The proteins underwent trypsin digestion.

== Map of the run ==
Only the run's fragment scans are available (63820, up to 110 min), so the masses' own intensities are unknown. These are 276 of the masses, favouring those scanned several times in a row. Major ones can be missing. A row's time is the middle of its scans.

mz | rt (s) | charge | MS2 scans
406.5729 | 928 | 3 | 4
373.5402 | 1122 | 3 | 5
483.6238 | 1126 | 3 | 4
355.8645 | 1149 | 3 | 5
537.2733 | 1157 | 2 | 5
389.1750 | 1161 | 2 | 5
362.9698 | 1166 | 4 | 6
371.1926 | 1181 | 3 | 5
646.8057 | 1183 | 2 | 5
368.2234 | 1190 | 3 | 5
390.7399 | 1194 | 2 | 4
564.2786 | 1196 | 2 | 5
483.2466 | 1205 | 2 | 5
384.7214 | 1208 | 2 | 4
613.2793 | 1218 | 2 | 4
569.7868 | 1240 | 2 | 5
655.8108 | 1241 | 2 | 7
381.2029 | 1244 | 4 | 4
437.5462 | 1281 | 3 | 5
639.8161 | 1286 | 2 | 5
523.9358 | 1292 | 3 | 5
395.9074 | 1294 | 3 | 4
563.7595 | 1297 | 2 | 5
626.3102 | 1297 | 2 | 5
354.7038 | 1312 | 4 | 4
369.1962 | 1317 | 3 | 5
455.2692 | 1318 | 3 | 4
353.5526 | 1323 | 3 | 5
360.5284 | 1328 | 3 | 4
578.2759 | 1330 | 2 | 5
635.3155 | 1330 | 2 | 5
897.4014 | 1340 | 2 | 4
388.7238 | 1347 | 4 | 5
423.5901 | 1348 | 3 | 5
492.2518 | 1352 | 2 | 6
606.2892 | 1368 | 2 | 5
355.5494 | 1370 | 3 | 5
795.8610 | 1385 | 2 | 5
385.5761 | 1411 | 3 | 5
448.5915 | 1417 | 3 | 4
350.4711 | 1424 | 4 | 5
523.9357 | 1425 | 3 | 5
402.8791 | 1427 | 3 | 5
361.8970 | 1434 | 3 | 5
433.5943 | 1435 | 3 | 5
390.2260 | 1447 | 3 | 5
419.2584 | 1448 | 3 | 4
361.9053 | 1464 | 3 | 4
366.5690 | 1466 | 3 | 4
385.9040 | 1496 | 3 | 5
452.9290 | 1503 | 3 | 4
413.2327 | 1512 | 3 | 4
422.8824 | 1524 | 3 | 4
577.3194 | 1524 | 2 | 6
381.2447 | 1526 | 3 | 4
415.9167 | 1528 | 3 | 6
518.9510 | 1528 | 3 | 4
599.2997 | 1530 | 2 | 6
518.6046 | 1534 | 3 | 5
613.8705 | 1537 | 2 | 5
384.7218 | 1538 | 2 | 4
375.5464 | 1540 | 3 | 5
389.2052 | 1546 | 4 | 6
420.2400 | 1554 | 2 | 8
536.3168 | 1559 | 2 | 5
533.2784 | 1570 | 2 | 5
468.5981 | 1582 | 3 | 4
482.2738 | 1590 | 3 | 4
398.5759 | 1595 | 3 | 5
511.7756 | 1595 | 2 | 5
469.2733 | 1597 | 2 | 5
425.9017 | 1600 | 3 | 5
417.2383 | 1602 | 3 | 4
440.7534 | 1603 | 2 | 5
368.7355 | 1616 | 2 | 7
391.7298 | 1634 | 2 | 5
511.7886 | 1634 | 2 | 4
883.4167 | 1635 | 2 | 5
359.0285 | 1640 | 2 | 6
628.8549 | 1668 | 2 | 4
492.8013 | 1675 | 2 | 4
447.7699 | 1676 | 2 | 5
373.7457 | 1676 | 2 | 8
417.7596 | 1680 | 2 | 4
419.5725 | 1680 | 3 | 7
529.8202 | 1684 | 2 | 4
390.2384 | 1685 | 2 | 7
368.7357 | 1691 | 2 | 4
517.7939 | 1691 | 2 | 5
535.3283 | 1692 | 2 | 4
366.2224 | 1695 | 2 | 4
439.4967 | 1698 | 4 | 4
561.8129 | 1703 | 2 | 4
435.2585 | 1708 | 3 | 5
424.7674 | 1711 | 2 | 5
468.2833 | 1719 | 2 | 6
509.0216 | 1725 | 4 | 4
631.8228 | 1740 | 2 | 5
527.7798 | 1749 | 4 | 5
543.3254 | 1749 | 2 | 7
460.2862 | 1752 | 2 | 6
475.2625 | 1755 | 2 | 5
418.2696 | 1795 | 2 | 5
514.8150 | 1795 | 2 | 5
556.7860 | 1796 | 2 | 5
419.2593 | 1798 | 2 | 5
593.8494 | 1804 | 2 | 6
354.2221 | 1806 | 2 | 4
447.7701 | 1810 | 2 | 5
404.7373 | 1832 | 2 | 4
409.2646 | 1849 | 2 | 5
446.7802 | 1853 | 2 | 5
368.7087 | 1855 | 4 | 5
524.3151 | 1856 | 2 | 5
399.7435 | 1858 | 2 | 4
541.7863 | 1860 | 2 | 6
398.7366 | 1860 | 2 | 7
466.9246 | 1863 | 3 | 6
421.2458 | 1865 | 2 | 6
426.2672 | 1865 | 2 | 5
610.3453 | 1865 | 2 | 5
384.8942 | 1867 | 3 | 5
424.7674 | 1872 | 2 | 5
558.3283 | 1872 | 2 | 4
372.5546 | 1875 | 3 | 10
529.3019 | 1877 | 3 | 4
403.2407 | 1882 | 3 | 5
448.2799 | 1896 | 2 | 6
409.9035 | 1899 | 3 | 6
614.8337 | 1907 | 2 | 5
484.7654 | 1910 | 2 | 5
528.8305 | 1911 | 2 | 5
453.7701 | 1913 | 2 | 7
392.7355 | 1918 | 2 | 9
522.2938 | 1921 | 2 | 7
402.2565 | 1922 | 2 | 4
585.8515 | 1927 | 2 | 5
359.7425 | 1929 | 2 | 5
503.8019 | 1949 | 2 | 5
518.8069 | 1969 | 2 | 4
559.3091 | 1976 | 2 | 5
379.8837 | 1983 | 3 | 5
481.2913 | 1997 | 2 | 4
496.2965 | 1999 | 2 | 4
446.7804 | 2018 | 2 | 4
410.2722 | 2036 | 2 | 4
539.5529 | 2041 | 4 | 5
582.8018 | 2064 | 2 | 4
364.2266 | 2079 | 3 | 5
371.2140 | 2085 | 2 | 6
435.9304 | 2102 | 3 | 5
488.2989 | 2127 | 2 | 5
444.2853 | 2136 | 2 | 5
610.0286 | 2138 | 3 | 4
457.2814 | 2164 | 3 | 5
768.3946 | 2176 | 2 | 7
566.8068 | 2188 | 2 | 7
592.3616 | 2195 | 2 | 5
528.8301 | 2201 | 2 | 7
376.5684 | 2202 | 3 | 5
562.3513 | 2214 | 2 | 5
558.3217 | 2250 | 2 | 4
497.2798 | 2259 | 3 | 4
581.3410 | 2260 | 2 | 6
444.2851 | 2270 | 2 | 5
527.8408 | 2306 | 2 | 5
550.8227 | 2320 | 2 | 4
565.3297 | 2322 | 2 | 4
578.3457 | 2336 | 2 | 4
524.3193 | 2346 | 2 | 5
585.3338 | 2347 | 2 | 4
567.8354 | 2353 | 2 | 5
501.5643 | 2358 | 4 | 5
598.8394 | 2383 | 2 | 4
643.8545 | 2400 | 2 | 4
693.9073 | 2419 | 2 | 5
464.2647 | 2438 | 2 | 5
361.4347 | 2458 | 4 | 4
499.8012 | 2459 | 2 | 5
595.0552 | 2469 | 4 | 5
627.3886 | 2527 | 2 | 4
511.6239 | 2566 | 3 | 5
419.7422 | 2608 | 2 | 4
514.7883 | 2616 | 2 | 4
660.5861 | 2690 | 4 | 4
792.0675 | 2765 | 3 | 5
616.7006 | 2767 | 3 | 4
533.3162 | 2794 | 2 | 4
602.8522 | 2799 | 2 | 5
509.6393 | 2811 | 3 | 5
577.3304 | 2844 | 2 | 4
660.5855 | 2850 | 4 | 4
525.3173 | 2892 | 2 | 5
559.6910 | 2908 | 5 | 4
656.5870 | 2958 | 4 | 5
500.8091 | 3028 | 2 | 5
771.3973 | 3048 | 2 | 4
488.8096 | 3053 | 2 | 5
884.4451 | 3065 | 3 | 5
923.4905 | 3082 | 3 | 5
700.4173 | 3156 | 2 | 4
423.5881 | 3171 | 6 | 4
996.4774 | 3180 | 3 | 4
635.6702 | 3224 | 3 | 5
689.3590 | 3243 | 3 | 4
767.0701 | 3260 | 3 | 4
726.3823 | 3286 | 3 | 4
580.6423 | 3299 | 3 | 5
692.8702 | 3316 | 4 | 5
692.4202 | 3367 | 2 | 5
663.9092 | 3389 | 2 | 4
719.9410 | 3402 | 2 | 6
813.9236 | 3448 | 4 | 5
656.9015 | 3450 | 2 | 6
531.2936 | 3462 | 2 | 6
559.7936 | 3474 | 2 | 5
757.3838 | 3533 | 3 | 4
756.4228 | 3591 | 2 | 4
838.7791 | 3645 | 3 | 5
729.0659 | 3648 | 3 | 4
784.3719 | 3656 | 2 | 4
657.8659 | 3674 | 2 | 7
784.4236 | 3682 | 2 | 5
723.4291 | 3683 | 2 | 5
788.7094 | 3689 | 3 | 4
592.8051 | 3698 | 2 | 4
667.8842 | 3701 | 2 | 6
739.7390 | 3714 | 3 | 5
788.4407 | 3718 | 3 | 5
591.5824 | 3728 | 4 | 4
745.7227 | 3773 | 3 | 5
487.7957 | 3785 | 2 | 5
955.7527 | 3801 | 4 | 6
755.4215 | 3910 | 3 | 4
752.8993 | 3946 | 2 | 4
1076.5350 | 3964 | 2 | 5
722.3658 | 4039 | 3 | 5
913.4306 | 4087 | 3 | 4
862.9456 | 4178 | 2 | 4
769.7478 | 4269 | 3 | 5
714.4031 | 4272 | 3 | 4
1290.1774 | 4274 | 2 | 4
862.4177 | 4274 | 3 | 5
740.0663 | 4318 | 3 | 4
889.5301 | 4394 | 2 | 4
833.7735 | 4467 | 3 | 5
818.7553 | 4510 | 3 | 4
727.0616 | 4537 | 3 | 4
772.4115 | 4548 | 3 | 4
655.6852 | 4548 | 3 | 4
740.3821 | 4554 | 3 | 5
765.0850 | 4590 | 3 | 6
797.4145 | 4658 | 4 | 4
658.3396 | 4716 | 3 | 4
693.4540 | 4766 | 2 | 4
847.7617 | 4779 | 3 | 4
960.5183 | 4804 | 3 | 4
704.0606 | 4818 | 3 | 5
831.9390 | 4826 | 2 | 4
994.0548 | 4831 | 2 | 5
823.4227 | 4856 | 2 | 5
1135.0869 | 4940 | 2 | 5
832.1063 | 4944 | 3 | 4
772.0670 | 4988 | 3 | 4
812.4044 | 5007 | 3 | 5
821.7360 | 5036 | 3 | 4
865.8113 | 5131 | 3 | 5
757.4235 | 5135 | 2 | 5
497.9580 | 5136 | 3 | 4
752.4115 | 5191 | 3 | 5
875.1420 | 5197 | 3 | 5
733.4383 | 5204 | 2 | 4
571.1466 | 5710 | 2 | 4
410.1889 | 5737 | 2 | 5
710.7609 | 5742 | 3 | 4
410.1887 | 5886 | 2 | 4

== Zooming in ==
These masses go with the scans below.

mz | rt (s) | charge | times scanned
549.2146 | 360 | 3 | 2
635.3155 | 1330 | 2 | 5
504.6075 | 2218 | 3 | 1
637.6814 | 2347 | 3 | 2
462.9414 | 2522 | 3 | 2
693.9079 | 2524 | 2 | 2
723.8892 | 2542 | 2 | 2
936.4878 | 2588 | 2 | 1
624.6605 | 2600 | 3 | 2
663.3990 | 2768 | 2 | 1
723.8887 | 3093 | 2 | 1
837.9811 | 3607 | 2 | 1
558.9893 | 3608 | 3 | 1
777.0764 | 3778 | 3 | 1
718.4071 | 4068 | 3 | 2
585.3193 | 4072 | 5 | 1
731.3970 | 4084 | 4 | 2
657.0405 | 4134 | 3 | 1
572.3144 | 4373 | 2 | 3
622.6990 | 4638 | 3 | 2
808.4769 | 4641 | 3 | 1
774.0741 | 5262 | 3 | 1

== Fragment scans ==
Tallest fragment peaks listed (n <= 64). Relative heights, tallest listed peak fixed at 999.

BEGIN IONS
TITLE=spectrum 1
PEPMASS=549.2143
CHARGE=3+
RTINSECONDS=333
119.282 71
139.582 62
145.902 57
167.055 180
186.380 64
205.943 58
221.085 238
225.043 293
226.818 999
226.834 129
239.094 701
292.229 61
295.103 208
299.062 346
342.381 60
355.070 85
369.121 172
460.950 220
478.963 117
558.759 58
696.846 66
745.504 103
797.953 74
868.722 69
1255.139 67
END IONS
Suggested sequence: no confident match

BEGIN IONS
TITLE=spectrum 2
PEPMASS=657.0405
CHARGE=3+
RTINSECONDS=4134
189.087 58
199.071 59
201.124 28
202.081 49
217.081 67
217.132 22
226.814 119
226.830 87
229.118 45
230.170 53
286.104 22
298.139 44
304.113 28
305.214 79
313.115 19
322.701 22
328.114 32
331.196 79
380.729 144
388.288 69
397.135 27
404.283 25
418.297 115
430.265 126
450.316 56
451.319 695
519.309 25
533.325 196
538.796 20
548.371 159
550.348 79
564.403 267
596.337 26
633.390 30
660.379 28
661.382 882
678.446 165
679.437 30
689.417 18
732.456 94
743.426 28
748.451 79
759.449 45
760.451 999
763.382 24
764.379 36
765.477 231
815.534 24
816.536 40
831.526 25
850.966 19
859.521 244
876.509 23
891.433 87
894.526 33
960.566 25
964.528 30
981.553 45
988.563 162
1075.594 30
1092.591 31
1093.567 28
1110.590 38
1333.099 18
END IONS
Suggested sequence: (tmtpro)-IDQVVESESNLK(tmtpro) - very strong, 99%
Labelled peaks:
- b4, 760.45
- b3, 661.38
- y1, 451.32
- y2, 564.40
- b5, 859.52
- y4, 765.48
- b2, 533.33
- y3, 678.45
- b6, 988.56
- b1, 418.30
- a4, 732.46
- intact tag, 305.21
- y4-NH3, 748.45
- int. ES, 217.08
- int. ES-H2O, 199.07
- int. ES-CO, 189.09
- int. SN, 202.08
- y6, 981.55
- int. VE, 229.12
- y7, 1110.59
- y5, 894.53
- y7-H2O, 1092.59
- a3, 633.39
- b7, 1075.59
- y6-NH3, 964.53
- int. SES, 304.11
- y7-NH3, 1093.57
- b4-NH3, 743.43
- int. VE-CO, 201.12
- a5, 831.53
- a6, 960.57
- y5-H2O, 876.51
- int. SES-H2O, 286.10

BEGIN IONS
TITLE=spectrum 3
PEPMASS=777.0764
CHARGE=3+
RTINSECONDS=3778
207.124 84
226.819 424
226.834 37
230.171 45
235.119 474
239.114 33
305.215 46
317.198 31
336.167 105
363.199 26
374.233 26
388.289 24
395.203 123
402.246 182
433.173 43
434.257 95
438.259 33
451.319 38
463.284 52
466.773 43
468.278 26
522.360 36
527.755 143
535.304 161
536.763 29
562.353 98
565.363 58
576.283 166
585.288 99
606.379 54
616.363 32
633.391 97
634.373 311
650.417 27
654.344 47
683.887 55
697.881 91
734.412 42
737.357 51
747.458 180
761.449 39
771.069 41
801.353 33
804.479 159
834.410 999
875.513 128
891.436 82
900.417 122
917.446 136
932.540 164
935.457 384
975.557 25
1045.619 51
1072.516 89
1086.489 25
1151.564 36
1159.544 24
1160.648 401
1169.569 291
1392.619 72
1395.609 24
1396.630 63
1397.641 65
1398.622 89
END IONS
Suggested sequence: (tmtpro)-ETVLGAGLDPHTPGYDVQR - very strong, 99%
Labelled peaks:
- y7, 834.41
- int. PH, 235.12
- b9, 1160.65
- y8, 935.46
- b3, 634.37
- y10, 1169.57
- y3, 402.25
- b4, 747.46
- y10-H2O^2+, 576.28
- b7, 932.54
- b2, 535.30
- b5, 804.48
- y9-H2O^2+, 527.76
- y8-H2O, 917.45
- b6, 875.51
- int. PHT, 336.17
- y10^2+, 585.29
- b1, 434.26
- b11^2+, 697.88
- y9, 1072.52
- int. PH-CO, 207.12
- a3, 606.38
- b8, 1045.62
- y6, 737.36
- intact tag, 305.22
- int. PGYD, 433.17
- prec-H2O^3+, 771.07
- y10-H2O, 1151.56
- int. HT, 239.11
- b3-H2O, 616.36
- y9^2+, 536.76
Further peaks fit a co-eluting peptide: (tmtpro)-YADVGSFDYGR [z=2] - y3 395.20, b3 654.34, y7 801.35, y8 900.42, y10 1086.49

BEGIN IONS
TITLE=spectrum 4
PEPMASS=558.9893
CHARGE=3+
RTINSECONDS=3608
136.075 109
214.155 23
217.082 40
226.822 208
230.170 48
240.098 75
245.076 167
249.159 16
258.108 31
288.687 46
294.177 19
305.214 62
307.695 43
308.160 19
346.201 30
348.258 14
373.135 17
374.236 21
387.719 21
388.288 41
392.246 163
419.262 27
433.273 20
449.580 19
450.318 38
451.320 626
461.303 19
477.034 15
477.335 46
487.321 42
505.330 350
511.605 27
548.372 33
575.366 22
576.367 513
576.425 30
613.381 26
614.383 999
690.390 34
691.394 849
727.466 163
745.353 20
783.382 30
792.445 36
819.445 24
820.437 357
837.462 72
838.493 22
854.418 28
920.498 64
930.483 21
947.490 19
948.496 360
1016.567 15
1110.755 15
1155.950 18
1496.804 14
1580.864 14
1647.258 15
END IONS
Suggested sequence: (tmtpro)-SLADEQIYK(tmtpro) - very strong, 99%
Labelled peaks:
- y2, 614.38
- b4, 691.39
- y1, 451.32
- b3, 576.37
- b6, 948.50
- b5, 820.44
- b2, 505.33
- int. DE, 245.08
- b1, 392.25
- y3, 727.47
- imm(Y), 136.08
- int. EQ-H2O, 240.10
- a6, 920.50
- intact tag, 305.21
- a2, 477.34
- y2^2+, 307.70
- b2-H2O, 487.32
- int. DE-CO, 217.08
- a5, 792.45
- a3, 548.37
- int. EQ, 258.11
- y4-NH3, 838.49
- b6-H2O, 930.48
- int. DEQ, 373.14

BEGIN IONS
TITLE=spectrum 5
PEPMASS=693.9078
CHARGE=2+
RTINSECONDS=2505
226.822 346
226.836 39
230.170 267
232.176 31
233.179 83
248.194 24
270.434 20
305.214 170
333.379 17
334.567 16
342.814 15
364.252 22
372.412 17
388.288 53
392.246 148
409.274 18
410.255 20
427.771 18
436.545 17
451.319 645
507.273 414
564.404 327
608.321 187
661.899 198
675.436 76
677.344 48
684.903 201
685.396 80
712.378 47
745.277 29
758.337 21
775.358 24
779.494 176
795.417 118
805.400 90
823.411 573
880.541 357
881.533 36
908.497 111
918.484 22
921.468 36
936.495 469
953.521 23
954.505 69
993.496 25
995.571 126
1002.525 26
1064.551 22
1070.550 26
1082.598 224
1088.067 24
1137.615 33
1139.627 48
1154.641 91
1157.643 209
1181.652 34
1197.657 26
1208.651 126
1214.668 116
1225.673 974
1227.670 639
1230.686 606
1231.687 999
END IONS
Suggested sequence: (tmtpro)-SDTSQLK(tmtpro) - strong, 95%
Labelled peaks:
- y1, 451.32
- b5, 823.41
- b6, 936.50
- b2, 507.27
- y5, 880.54
- y2, 564.40
- prec-H2O^2+, 684.90
- b3, 608.32
- y4, 779.49
- intact tag, 305.21
- b1, 392.25
- y6, 995.57
- a5, 795.42
- a6, 908.50
- b5-H2O, 805.40
- prec-NH3^2+, 685.40
- y3-NH3, 675.44
- b4-H2O, 677.34
- a1, 364.25
- b6-H2O, 918.48

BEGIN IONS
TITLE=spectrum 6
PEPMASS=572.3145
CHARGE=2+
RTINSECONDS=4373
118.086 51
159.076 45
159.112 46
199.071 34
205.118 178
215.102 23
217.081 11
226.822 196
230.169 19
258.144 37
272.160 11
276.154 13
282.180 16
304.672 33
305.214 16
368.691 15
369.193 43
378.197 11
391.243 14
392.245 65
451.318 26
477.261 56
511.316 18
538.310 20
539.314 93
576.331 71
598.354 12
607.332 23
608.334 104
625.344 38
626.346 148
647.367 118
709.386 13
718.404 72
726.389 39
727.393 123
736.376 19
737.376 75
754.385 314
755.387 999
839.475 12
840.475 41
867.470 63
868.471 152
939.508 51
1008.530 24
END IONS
Suggested sequence: (tmtpro)-SFSEIASV - very strong, 99%
Labelled peaks:
- b4, 755.39
- y2, 205.12
- b5, 868.47
- b3, 626.35
- a4, 727.39
- b3-H2O, 608.33
- b2, 539.31
- b4-H2O, 737.38
- b1, 392.25
- y1, 118.09
- b6, 939.51
- int. AS, 159.08
- a5, 840.48
- y3-H2O, 258.14
- int. SE-H2O, 199.07
- b7-H2O, 1008.53
- a2, 511.32
- intact tag, 305.21
- y3, 276.15
- a3, 598.35
- int. SE, 217.08
- int. IAS, 272.16

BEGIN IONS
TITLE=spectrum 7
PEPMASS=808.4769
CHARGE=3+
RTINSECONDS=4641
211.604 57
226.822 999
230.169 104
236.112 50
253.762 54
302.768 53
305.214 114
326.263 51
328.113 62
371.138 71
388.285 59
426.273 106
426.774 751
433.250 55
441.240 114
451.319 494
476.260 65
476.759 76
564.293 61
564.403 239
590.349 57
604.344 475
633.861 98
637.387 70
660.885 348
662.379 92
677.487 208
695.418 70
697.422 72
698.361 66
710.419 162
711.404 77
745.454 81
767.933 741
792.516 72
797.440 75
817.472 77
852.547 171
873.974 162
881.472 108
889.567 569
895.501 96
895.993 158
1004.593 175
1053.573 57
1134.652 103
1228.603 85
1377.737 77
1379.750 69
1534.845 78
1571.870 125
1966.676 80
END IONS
Suggested sequence: (tmtpro)-K(tmtpro)DPEELVDPDILK(tmtpro) - very strong, 99%
Labelled peaks:
- b2^2+, 426.77
- b8^2+, 767.93
- y5, 889.57
- y1, 451.32
- b5^2+, 604.34
- b6^2+, 660.89
- y2, 564.40
- y3, 677.49
- y6, 1004.59
- b2, 852.55
- b7^2+, 710.42
- b10^2+, 873.97
- y11, 1571.87
- intact tag, 305.21
- y4, 792.52
- int. DPD, 328.11

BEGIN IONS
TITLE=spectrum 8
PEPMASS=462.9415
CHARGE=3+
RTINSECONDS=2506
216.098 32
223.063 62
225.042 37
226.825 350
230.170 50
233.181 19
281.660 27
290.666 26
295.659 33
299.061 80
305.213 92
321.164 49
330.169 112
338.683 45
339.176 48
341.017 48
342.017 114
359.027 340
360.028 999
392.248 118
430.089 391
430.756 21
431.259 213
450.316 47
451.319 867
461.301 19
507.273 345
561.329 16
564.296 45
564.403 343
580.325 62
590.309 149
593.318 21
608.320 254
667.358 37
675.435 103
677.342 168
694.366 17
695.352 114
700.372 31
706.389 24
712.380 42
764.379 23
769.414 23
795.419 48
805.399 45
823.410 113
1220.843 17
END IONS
The same neutral mass as scan 5, at another charge and at about the same time. Shared peaks include scan 5's b1, b2, b3, b5, y1 and y2.
Suggested sequence: (tmtpro)-SDTSQLK(tmtpro) - very strong, 99%
Labelled peaks:
- y1, 451.32
- b2, 507.27
- y2, 564.40
- b3, 608.32
- b4-H2O, 677.34
- b3-H2O, 590.31
- b1, 392.25
- b4, 695.35
- b5, 823.41
- y3-NH3, 675.44
- intact tag, 305.21
- a3, 580.33
- a5, 795.42
- b5-H2O, 805.40
- a4, 667.36
- int. SQ, 216.10

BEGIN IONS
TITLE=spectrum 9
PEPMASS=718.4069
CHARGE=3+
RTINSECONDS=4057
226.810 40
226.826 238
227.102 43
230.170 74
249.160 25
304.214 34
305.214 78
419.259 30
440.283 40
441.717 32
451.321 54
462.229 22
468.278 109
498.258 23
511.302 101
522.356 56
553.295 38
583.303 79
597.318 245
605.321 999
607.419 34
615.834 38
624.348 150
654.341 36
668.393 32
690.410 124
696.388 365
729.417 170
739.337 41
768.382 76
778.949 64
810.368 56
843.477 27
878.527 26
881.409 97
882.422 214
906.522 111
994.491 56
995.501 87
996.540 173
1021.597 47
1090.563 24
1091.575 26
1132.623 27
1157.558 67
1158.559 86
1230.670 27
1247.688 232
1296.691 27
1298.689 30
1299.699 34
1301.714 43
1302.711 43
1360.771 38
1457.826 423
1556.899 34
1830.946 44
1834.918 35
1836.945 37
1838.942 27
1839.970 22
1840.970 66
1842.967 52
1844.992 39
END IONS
Suggested sequence: (tmtpro)-YEVPLPEVGEEK(tmtpro)R - very strong, 99%
Labelled peaks:
- y10, 1457.83
- b3, 696.39
- b2, 597.32
- y8, 1247.69
- y10^2+, 729.42
- y8^2+, 624.35
- b5, 906.52
- b1, 468.28
- y6^2+, 511.30
- intact tag, 305.21
- y11^2+, 778.95
- y6, 1021.60
- int. PE, 227.10
- a1, 440.28
- y8-NH3^2+, 615.83
- y9, 1360.77
- y11, 1556.90
- y2, 607.42
- y2^2+, 304.21
- a3, 668.39
- b7, 1132.62
- y12^2+, 843.48
- y8-NH3, 1230.67
- a5, 878.53
Further peaks fit a co-eluting peptide: (tmtpro)-YDANNIYLAANYGETR [z=3] - y4 462.23, b2 583.30, b3 654.34, y6 739.34, b4 768.38, y7 810.37, y8 881.41, b5 882.42, y9 994.49, y10 1157.56

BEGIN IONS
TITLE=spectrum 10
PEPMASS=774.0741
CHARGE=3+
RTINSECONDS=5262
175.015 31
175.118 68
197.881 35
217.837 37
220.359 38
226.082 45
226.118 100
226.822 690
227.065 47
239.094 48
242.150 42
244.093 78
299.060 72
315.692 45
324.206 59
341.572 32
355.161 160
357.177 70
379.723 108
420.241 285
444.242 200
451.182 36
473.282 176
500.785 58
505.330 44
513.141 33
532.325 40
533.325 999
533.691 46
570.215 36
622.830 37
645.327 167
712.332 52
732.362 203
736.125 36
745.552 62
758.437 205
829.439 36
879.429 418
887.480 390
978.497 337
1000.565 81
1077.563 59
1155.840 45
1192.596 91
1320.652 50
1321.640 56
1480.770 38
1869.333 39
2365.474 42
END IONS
Suggested sequence: (tmtpro)-DIPQELQDVVFSGDLNAR - very strong, 99%
Labelled peaks:
- b2, 533.33
- y8, 879.43
- b5, 887.48
- y9, 978.50
- b1, 420.24
- b4, 758.44
- y7, 732.36
- y4, 473.28
- y6, 645.33
- int. PQE, 355.16
- int. PQ, 226.12
- y11, 1192.60
- b6, 1000.57
- int. QD, 244.09
- int. LQD, 357.18
- y1, 175.12
- y10, 1077.56
- y12, 1320.65
- a2, 505.33
- int. LQ, 242.15

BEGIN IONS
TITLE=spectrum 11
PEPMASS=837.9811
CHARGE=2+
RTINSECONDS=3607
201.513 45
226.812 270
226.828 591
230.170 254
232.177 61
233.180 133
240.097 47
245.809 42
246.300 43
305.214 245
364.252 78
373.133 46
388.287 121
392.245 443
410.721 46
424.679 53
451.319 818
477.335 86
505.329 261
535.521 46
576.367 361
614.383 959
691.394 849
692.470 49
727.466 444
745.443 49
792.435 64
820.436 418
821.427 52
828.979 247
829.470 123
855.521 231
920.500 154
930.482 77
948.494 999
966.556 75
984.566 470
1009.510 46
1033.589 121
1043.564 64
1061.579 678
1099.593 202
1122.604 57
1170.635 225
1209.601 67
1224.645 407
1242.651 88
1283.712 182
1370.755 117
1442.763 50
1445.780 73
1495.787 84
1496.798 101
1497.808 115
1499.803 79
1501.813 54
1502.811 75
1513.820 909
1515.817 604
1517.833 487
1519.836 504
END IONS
Same neutral mass as scan 4, in a different charge state and at about the same time. Recurring here: scan 4's b2, b3, b4, b5, b6, y1, y2 and y3.
Suggested sequence: (tmtpro)-SLADEQIYK(tmtpro) - very strong, 99%
Labelled peaks:
- b6, 948.49
- y2, 614.38
- b4, 691.39
- y1, 451.32
- b7, 1061.58
- y5, 984.57
- y3, 727.47
- b1, 392.25
- b5, 820.44
- b8, 1224.65
- b3, 576.37
- b2, 505.33
- prec-H2O^2+, 828.98
- intact tag, 305.21
- y4, 855.52
- y7, 1170.64
- y6, 1099.59
- y8, 1283.71
- a6, 920.50
- prec-NH3^2+, 829.47
- a7, 1033.59
- a2, 477.34
- a1, 364.25
- b6-H2O, 930.48
- y5-H2O, 966.56
- b7-H2O, 1043.56
- int. DEQ, 373.13

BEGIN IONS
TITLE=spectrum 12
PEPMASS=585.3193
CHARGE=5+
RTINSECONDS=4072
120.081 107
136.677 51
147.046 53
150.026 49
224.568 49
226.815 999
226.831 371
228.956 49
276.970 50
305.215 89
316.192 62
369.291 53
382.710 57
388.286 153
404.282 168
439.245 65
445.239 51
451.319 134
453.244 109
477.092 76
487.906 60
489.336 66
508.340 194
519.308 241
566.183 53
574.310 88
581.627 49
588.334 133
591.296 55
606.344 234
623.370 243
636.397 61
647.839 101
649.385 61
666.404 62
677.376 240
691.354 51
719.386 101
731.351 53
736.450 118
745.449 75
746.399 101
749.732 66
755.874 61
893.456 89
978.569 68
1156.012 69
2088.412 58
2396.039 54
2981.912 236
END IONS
Suggested sequence: (tmtpro)-VDSASEFK(tmtpro)GYDHLELN(deam)GK(tmtpro) - very strong, 99%
Labelled peaks:
- y3, 623.37
- b2, 519.31
- b4, 677.38
- b3, 606.34
- y2, 508.34
- b1, 404.28
- y1, 451.32
- b3-H2O, 588.33
- y4, 736.45
- imm(F), 120.08
- b5-H2O, 746.40
- b6, 893.46
- intact tag, 305.22
- y6, 978.57
- a4, 649.39

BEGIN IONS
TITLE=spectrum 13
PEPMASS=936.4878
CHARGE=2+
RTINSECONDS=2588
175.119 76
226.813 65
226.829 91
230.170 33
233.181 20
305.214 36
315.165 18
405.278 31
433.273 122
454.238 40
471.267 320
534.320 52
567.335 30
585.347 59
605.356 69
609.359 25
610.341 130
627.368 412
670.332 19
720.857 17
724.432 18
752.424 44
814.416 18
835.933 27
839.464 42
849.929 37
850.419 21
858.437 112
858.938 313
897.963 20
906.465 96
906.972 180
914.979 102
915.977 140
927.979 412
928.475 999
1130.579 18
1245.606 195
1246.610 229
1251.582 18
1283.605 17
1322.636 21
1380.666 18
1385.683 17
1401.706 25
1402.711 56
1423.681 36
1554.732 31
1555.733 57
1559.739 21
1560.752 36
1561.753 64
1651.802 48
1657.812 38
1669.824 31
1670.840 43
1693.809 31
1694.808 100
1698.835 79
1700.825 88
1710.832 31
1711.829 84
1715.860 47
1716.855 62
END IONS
Suggested sequence: (tmtpro)-QTAFSQYDRPQAR - very strong, 99%
Labelled peaks:
- prec-NH3^2+, 927.98
- y5, 627.37
- y4, 471.27
- b8 isotope, 1246.61
- b8, 1245.61
- y5-NH3, 610.34
- b1, 433.27
- y1, 175.12
- b3, 605.36
- b2, 534.32
- b4, 752.42
- b5, 839.46
- y4-NH3, 454.24
- intact tag, 305.21
- a1, 405.28
- b9, 1401.71
- a4, 724.43
- b7, 1130.58

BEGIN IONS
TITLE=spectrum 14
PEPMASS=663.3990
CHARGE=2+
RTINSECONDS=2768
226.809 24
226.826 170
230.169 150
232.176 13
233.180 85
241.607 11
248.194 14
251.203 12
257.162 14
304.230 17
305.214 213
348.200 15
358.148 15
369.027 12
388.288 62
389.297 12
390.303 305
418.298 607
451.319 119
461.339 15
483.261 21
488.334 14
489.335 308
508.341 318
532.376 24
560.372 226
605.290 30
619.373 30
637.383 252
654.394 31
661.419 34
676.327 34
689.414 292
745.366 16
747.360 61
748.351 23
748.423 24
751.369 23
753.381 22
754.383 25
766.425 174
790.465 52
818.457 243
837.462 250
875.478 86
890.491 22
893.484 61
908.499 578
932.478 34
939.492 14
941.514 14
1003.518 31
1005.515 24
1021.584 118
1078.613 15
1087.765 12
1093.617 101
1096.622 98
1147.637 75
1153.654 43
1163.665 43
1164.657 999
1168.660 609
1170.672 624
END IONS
Suggested sequence: (tmtpro)-IAAEEGK(tmtpro) - very strong, 99%
Labelled peaks:
- b1, 418.30
- y6, 908.50
- y2, 508.34
- b2, 489.34
- a1, 390.30
- b4, 689.41
- y3, 637.38
- y5, 837.46
- b5, 818.46
- b3, 560.37
- intact tag, 305.21
- y4, 766.43
- y1, 451.32
- b6, 875.48
- a5, 790.47
- a4, 661.42
- prec-H2O^2+, 654.39
- y3-H2O, 619.37
- a3, 532.38
- y6-H2O, 890.49
- a2, 461.34

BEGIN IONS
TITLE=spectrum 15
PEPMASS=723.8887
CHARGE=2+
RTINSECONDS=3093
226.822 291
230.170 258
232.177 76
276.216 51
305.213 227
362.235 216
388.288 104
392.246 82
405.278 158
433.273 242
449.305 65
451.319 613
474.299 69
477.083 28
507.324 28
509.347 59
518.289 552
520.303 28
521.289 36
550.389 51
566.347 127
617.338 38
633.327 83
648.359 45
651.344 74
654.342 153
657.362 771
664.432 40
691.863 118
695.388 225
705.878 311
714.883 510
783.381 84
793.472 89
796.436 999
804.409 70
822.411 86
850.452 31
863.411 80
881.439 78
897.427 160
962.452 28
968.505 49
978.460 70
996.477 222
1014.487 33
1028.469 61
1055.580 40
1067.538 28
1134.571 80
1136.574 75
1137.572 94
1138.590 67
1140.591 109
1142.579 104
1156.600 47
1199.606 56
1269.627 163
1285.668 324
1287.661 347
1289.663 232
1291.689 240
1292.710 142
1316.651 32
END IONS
Suggested sequence: (tmtpro)-GAM(ox)TEADK(tmtpro) - very weak, 30%; alternatively other - moderate, 70%
Labelled peaks:
- y1, 451.32
- prec-H2O^2+, 714.88
- b2, 433.27
- intact tag, 305.21
- b1, 362.24
- a2, 405.28
- y2, 566.35
- b6, 881.44
- b7-H2O, 978.46
- y5-NH3, 850.45
- y7-H2O, 1067.54
Further peaks fit a co-eluting peptide: (tmtpro)-SFDENVK(tmtpro) [z=2] - y2 550.39, b3 654.34, y3 664.43, b4 783.38, y4 793.47, b5 897.43

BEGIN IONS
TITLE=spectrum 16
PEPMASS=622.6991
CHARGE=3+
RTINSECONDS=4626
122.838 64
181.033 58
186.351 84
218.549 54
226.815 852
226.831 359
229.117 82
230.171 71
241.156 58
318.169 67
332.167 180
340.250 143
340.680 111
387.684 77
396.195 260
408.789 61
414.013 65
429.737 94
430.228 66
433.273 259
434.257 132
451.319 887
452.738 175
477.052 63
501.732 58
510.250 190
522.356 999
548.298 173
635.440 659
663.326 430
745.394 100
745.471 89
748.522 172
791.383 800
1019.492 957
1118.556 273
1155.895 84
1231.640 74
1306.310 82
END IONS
Suggested sequence: (tmtpro)-QN(deam)DQIDVLLAK(tmtpro) - weak, 60%; alternatively (tmtpro)-Q(deam)NDQIDVLLAK(tmtpro) - weak, 40%
Labelled peaks (best match):
- y2, 522.36
- b6, 1019.49
- y1, 451.32
- b4, 791.38
- y3, 635.44
- b3, 663.33
- b7, 1118.56
- b1, 433.27
- b2, 548.30
- y4, 748.52
- int. ID, 229.12
- b8, 1231.64

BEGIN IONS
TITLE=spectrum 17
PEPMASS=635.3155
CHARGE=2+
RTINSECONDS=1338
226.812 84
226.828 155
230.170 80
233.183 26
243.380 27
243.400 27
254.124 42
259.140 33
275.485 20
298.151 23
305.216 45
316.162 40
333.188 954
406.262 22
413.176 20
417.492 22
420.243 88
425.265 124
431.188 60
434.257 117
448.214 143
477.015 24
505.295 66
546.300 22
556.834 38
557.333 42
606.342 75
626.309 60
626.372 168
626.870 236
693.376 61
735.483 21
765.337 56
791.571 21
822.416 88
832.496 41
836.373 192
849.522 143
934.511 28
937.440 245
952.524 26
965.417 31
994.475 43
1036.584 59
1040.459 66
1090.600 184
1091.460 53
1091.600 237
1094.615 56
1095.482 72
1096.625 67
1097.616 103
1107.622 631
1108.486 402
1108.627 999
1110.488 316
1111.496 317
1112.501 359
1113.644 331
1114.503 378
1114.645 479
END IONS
Suggested sequence: (tmtpro)-EATSEDGTR - very strong, 99%
Labelled peaks:
- y3, 333.19
- b6, 937.44
- y8, 836.37
- y4, 448.21
- b1, 434.26
- b5, 822.42
- b3, 606.34
- b2, 505.30
- b4, 693.38
- prec-H2O^2+, 626.31
- y4-NH3, 431.19
- y7, 765.34
- intact tag, 305.22
- y3-NH3, 316.16
- y2-NH3, 259.14
- a1, 406.26

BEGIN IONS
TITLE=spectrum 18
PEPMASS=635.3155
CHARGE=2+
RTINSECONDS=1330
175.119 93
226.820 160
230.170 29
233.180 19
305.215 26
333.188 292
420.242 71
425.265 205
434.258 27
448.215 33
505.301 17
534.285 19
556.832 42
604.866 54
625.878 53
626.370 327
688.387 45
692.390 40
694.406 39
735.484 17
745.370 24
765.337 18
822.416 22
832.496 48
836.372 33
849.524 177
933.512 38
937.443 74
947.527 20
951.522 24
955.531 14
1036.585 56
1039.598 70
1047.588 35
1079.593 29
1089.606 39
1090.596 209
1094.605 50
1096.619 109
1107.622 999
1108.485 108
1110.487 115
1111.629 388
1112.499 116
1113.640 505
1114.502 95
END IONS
The same precursor as scan 17 and at about the same time. Shared peaks include scan 17's b1, b5, b6, y3, y4, y7 and y8.
Suggested sequence: (tmtpro)-EATSEDGTR - strong, 90%
Labelled peaks:
- y3, 333.19
- y1, 175.12
- b6, 937.44
- y8, 836.37
- y4, 448.22
- b1, 434.26
- intact tag, 305.22
- b5, 822.42
- y7, 765.34

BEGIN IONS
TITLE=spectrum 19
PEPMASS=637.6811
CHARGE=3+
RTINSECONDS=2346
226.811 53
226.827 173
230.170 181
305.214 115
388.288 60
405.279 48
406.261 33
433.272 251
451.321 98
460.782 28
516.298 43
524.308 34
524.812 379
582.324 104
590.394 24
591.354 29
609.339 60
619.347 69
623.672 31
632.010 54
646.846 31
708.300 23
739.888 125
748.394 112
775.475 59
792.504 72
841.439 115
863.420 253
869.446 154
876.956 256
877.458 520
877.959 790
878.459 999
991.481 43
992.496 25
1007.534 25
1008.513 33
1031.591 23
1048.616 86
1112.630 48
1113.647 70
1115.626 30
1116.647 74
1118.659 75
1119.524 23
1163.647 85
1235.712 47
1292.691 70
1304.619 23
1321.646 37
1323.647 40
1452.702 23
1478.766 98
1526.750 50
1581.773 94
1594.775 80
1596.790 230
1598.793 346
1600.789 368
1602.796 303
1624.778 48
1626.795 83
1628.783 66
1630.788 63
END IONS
Suggested sequence: (tmtpro)-QWEDQQGQK(tmtpro)R - very strong, 99%
Labelled peaks:
- y6^2+, 524.81
- b4, 863.42
- b1, 433.27
- y9^2+, 739.89
- intact tag, 305.21
- b3, 748.39
- y7^2+, 582.32
- y9, 1478.77
- y6, 1048.62
- y7, 1163.65
- y4, 792.50
- y8, 1292.69
- b2, 619.35
- y4-NH3, 775.48
- prec-NH3^3+, 632.01
- a1, 405.28
- y6-NH3^2+, 516.30
- b5, 991.48
- y8^2+, 646.85
- a2, 591.35
- y5^2+, 460.78
- y2-NH3, 590.39
- y6-NH3, 1031.59
- b8, 1304.62

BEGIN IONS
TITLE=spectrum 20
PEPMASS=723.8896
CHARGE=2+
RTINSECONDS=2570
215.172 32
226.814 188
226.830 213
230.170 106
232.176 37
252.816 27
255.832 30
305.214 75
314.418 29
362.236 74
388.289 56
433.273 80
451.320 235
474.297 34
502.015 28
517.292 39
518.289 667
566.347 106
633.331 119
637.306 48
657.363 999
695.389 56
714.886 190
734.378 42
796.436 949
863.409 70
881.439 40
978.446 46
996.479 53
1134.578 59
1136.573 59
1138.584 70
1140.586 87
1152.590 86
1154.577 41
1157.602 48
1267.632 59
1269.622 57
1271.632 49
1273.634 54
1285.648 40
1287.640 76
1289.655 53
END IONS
Suggested sequence: (tmtpro)-GAM(ox)TEADK(tmtpro) - weak, 50%; alternatively other - weak, 50%
Labelled peaks:
- y1, 451.32
- prec-H2O^2+, 714.89
- y2, 566.35
- b2, 433.27
- intact tag, 305.21
- b1, 362.24
- b7-H2O, 978.45
- b6, 881.44

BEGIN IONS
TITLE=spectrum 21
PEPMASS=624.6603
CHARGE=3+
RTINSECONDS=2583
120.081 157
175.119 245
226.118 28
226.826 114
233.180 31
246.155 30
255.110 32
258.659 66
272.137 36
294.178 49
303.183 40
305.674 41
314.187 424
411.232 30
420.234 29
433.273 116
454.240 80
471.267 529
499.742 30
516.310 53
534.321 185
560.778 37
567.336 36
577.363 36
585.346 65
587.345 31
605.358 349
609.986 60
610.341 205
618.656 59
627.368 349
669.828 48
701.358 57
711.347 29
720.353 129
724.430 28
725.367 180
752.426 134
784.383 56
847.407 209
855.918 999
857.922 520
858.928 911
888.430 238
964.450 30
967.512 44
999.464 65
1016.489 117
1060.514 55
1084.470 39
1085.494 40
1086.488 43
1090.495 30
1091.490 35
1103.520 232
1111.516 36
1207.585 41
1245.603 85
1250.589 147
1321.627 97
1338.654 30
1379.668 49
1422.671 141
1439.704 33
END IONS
Same neutral mass as scan 13, in a different charge state and at about the same time. Recurring here: that scan's b1, b2, b3, b4, b8, y1, y4 and y5.
Suggested sequence: (tmtpro)-QTAFSQYDRPQAR - very strong, 99%
Labelled peaks:
- y4, 471.27
- y5^2+, 314.19
- b3, 605.36
- y5, 627.37
- y1, 175.12
- y7-NH3, 888.43
- y9-NH3, 1103.52
- y5-NH3, 610.34
- b2, 534.32
- y6-NH3, 725.37
- imm(F), 120.08
- y10-NH3, 1250.59
- y12-NH3, 1422.67
- b4, 752.43
- y12^2+, 720.35
- y8-NH3, 1016.49
- b1, 433.27
- y11-NH3, 1321.63
- b8, 1245.60
- y4-NH3, 454.24
- prec-H2O^3+, 618.66
- b9^2+, 701.36
- b2-H2O, 516.31
- y11^2+, 669.83
- b6, 967.51
- y5-NH3^2+, 305.67
- y9^2+, 560.78
- a3, 577.36
- int. DR, 272.14
- y12, 1439.70
- b3-H2O, 587.35
- y11, 1338.65
- y2, 246.16
- y12-H2O^2+, 711.35
- a4, 724.43
- int. PQ, 226.12

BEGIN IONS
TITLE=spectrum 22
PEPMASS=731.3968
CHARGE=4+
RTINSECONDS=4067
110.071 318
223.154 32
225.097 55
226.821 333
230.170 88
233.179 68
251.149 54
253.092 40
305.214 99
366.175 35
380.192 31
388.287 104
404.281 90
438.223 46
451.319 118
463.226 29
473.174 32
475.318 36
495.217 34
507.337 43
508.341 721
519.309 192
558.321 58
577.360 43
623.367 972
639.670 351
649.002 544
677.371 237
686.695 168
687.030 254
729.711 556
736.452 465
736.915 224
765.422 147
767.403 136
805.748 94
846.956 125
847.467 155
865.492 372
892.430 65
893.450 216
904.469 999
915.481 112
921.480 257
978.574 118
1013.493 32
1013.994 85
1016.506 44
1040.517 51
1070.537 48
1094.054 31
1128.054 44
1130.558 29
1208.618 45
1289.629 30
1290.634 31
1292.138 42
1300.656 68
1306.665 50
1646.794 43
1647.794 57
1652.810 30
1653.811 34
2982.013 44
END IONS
Same neutral mass as scan 12, in a different charge state and at about the same time. Recurring here: that scan's b2, b4, b6, y1, y2, y3, y4 and y6.
Suggested sequence: (tmtpro)-VDSASEFK(tmtpro)GYDHLELN(deam)GK(tmtpro) - very strong, 99%
Labelled peaks:
- b11^2+, 904.47
- y3, 623.37
- y2, 508.34
- b14^3+, 729.71
- b12^3+, 649.00
- y4, 736.45
- y5, 865.49
- imm(H), 110.07
- b13^3+ isotope, 687.03
- b4, 677.37
- b8^2+, 736.92
- b6, 893.45
- b2, 519.31
- b13^3+, 686.70
- b9^2+, 765.42
- b15^3+, 767.40
- b10^2+, 846.96
- y1, 451.32
- y6, 978.57
- intact tag, 305.21
- b16^3+, 805.75
- b1, 404.28
- y7^2+, 558.32
- int. DH-CO, 225.10
- int. HL, 251.15
- b7, 1040.52
- int. DH, 253.09
- int. DHL, 366.18
- int. DHLE, 495.22
- int. GYDH, 473.17
- int. HL-CO, 223.15
- b14^2+, 1094.05
- int. HLE, 380.19

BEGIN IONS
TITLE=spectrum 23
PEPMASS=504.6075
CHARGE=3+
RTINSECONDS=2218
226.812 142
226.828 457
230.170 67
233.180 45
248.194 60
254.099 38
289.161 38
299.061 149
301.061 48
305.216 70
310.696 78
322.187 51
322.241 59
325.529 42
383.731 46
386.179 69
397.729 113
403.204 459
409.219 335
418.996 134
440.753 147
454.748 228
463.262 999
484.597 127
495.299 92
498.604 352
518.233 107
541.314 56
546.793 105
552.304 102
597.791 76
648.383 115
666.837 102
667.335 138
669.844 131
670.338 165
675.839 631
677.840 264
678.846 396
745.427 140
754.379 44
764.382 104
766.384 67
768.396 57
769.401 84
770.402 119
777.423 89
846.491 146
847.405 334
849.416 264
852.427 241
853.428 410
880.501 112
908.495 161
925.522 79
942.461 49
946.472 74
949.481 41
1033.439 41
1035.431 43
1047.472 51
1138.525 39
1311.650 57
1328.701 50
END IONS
Suggested sequence: not identified

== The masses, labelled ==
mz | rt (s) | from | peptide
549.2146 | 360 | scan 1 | no label
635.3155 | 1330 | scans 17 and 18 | (tmtpro)-EATSEDGTR
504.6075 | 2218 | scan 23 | no label
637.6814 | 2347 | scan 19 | (tmtpro)-QWEDQQGQK(tmtpro)R
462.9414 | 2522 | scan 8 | (tmtpro)-SDTSQLK(tmtpro)
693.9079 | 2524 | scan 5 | (tmtpro)-SDTSQLK(tmtpro)
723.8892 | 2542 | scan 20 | (tmtpro)-GAM(ox)TEADK(tmtpro) (uncertain)
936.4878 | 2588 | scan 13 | (tmtpro)-QTAFSQYDRPQAR
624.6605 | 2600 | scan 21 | (tmtpro)-QTAFSQYDRPQAR
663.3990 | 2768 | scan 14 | (tmtpro)-IAAEEGK(tmtpro)
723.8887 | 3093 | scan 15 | (tmtpro)-GAM(ox)TEADK(tmtpro) (only a guess)
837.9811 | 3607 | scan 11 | (tmtpro)-SLADEQIYK(tmtpro)
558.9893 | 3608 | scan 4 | (tmtpro)-SLADEQIYK(tmtpro)
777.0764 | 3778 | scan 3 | (tmtpro)-ETVLGAGLDPHTPGYDVQR
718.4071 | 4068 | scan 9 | (tmtpro)-YEVPLPEVGEEK(tmtpro)R
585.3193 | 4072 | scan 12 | (tmtpro)-VDSASEFK(tmtpro)GYDHLELN(deam)GK(tmtpro)
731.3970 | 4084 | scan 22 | (tmtpro)-VDSASEFK(tmtpro)GYDHLELN(deam)GK(tmtpro)
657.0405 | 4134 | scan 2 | (tmtpro)-IDQVVESESNLK(tmtpro)
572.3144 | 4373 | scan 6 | (tmtpro)-SFSEIASV
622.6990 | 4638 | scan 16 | (tmtpro)-QN(deam)DQIDVLLAK(tmtpro) (site uncertain)
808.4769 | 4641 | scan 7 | (tmtpro)-K(tmtpro)DPEELVDPDILK(tmtpro)
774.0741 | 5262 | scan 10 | (tmtpro)-DIPQELQDVVFSGDLNAR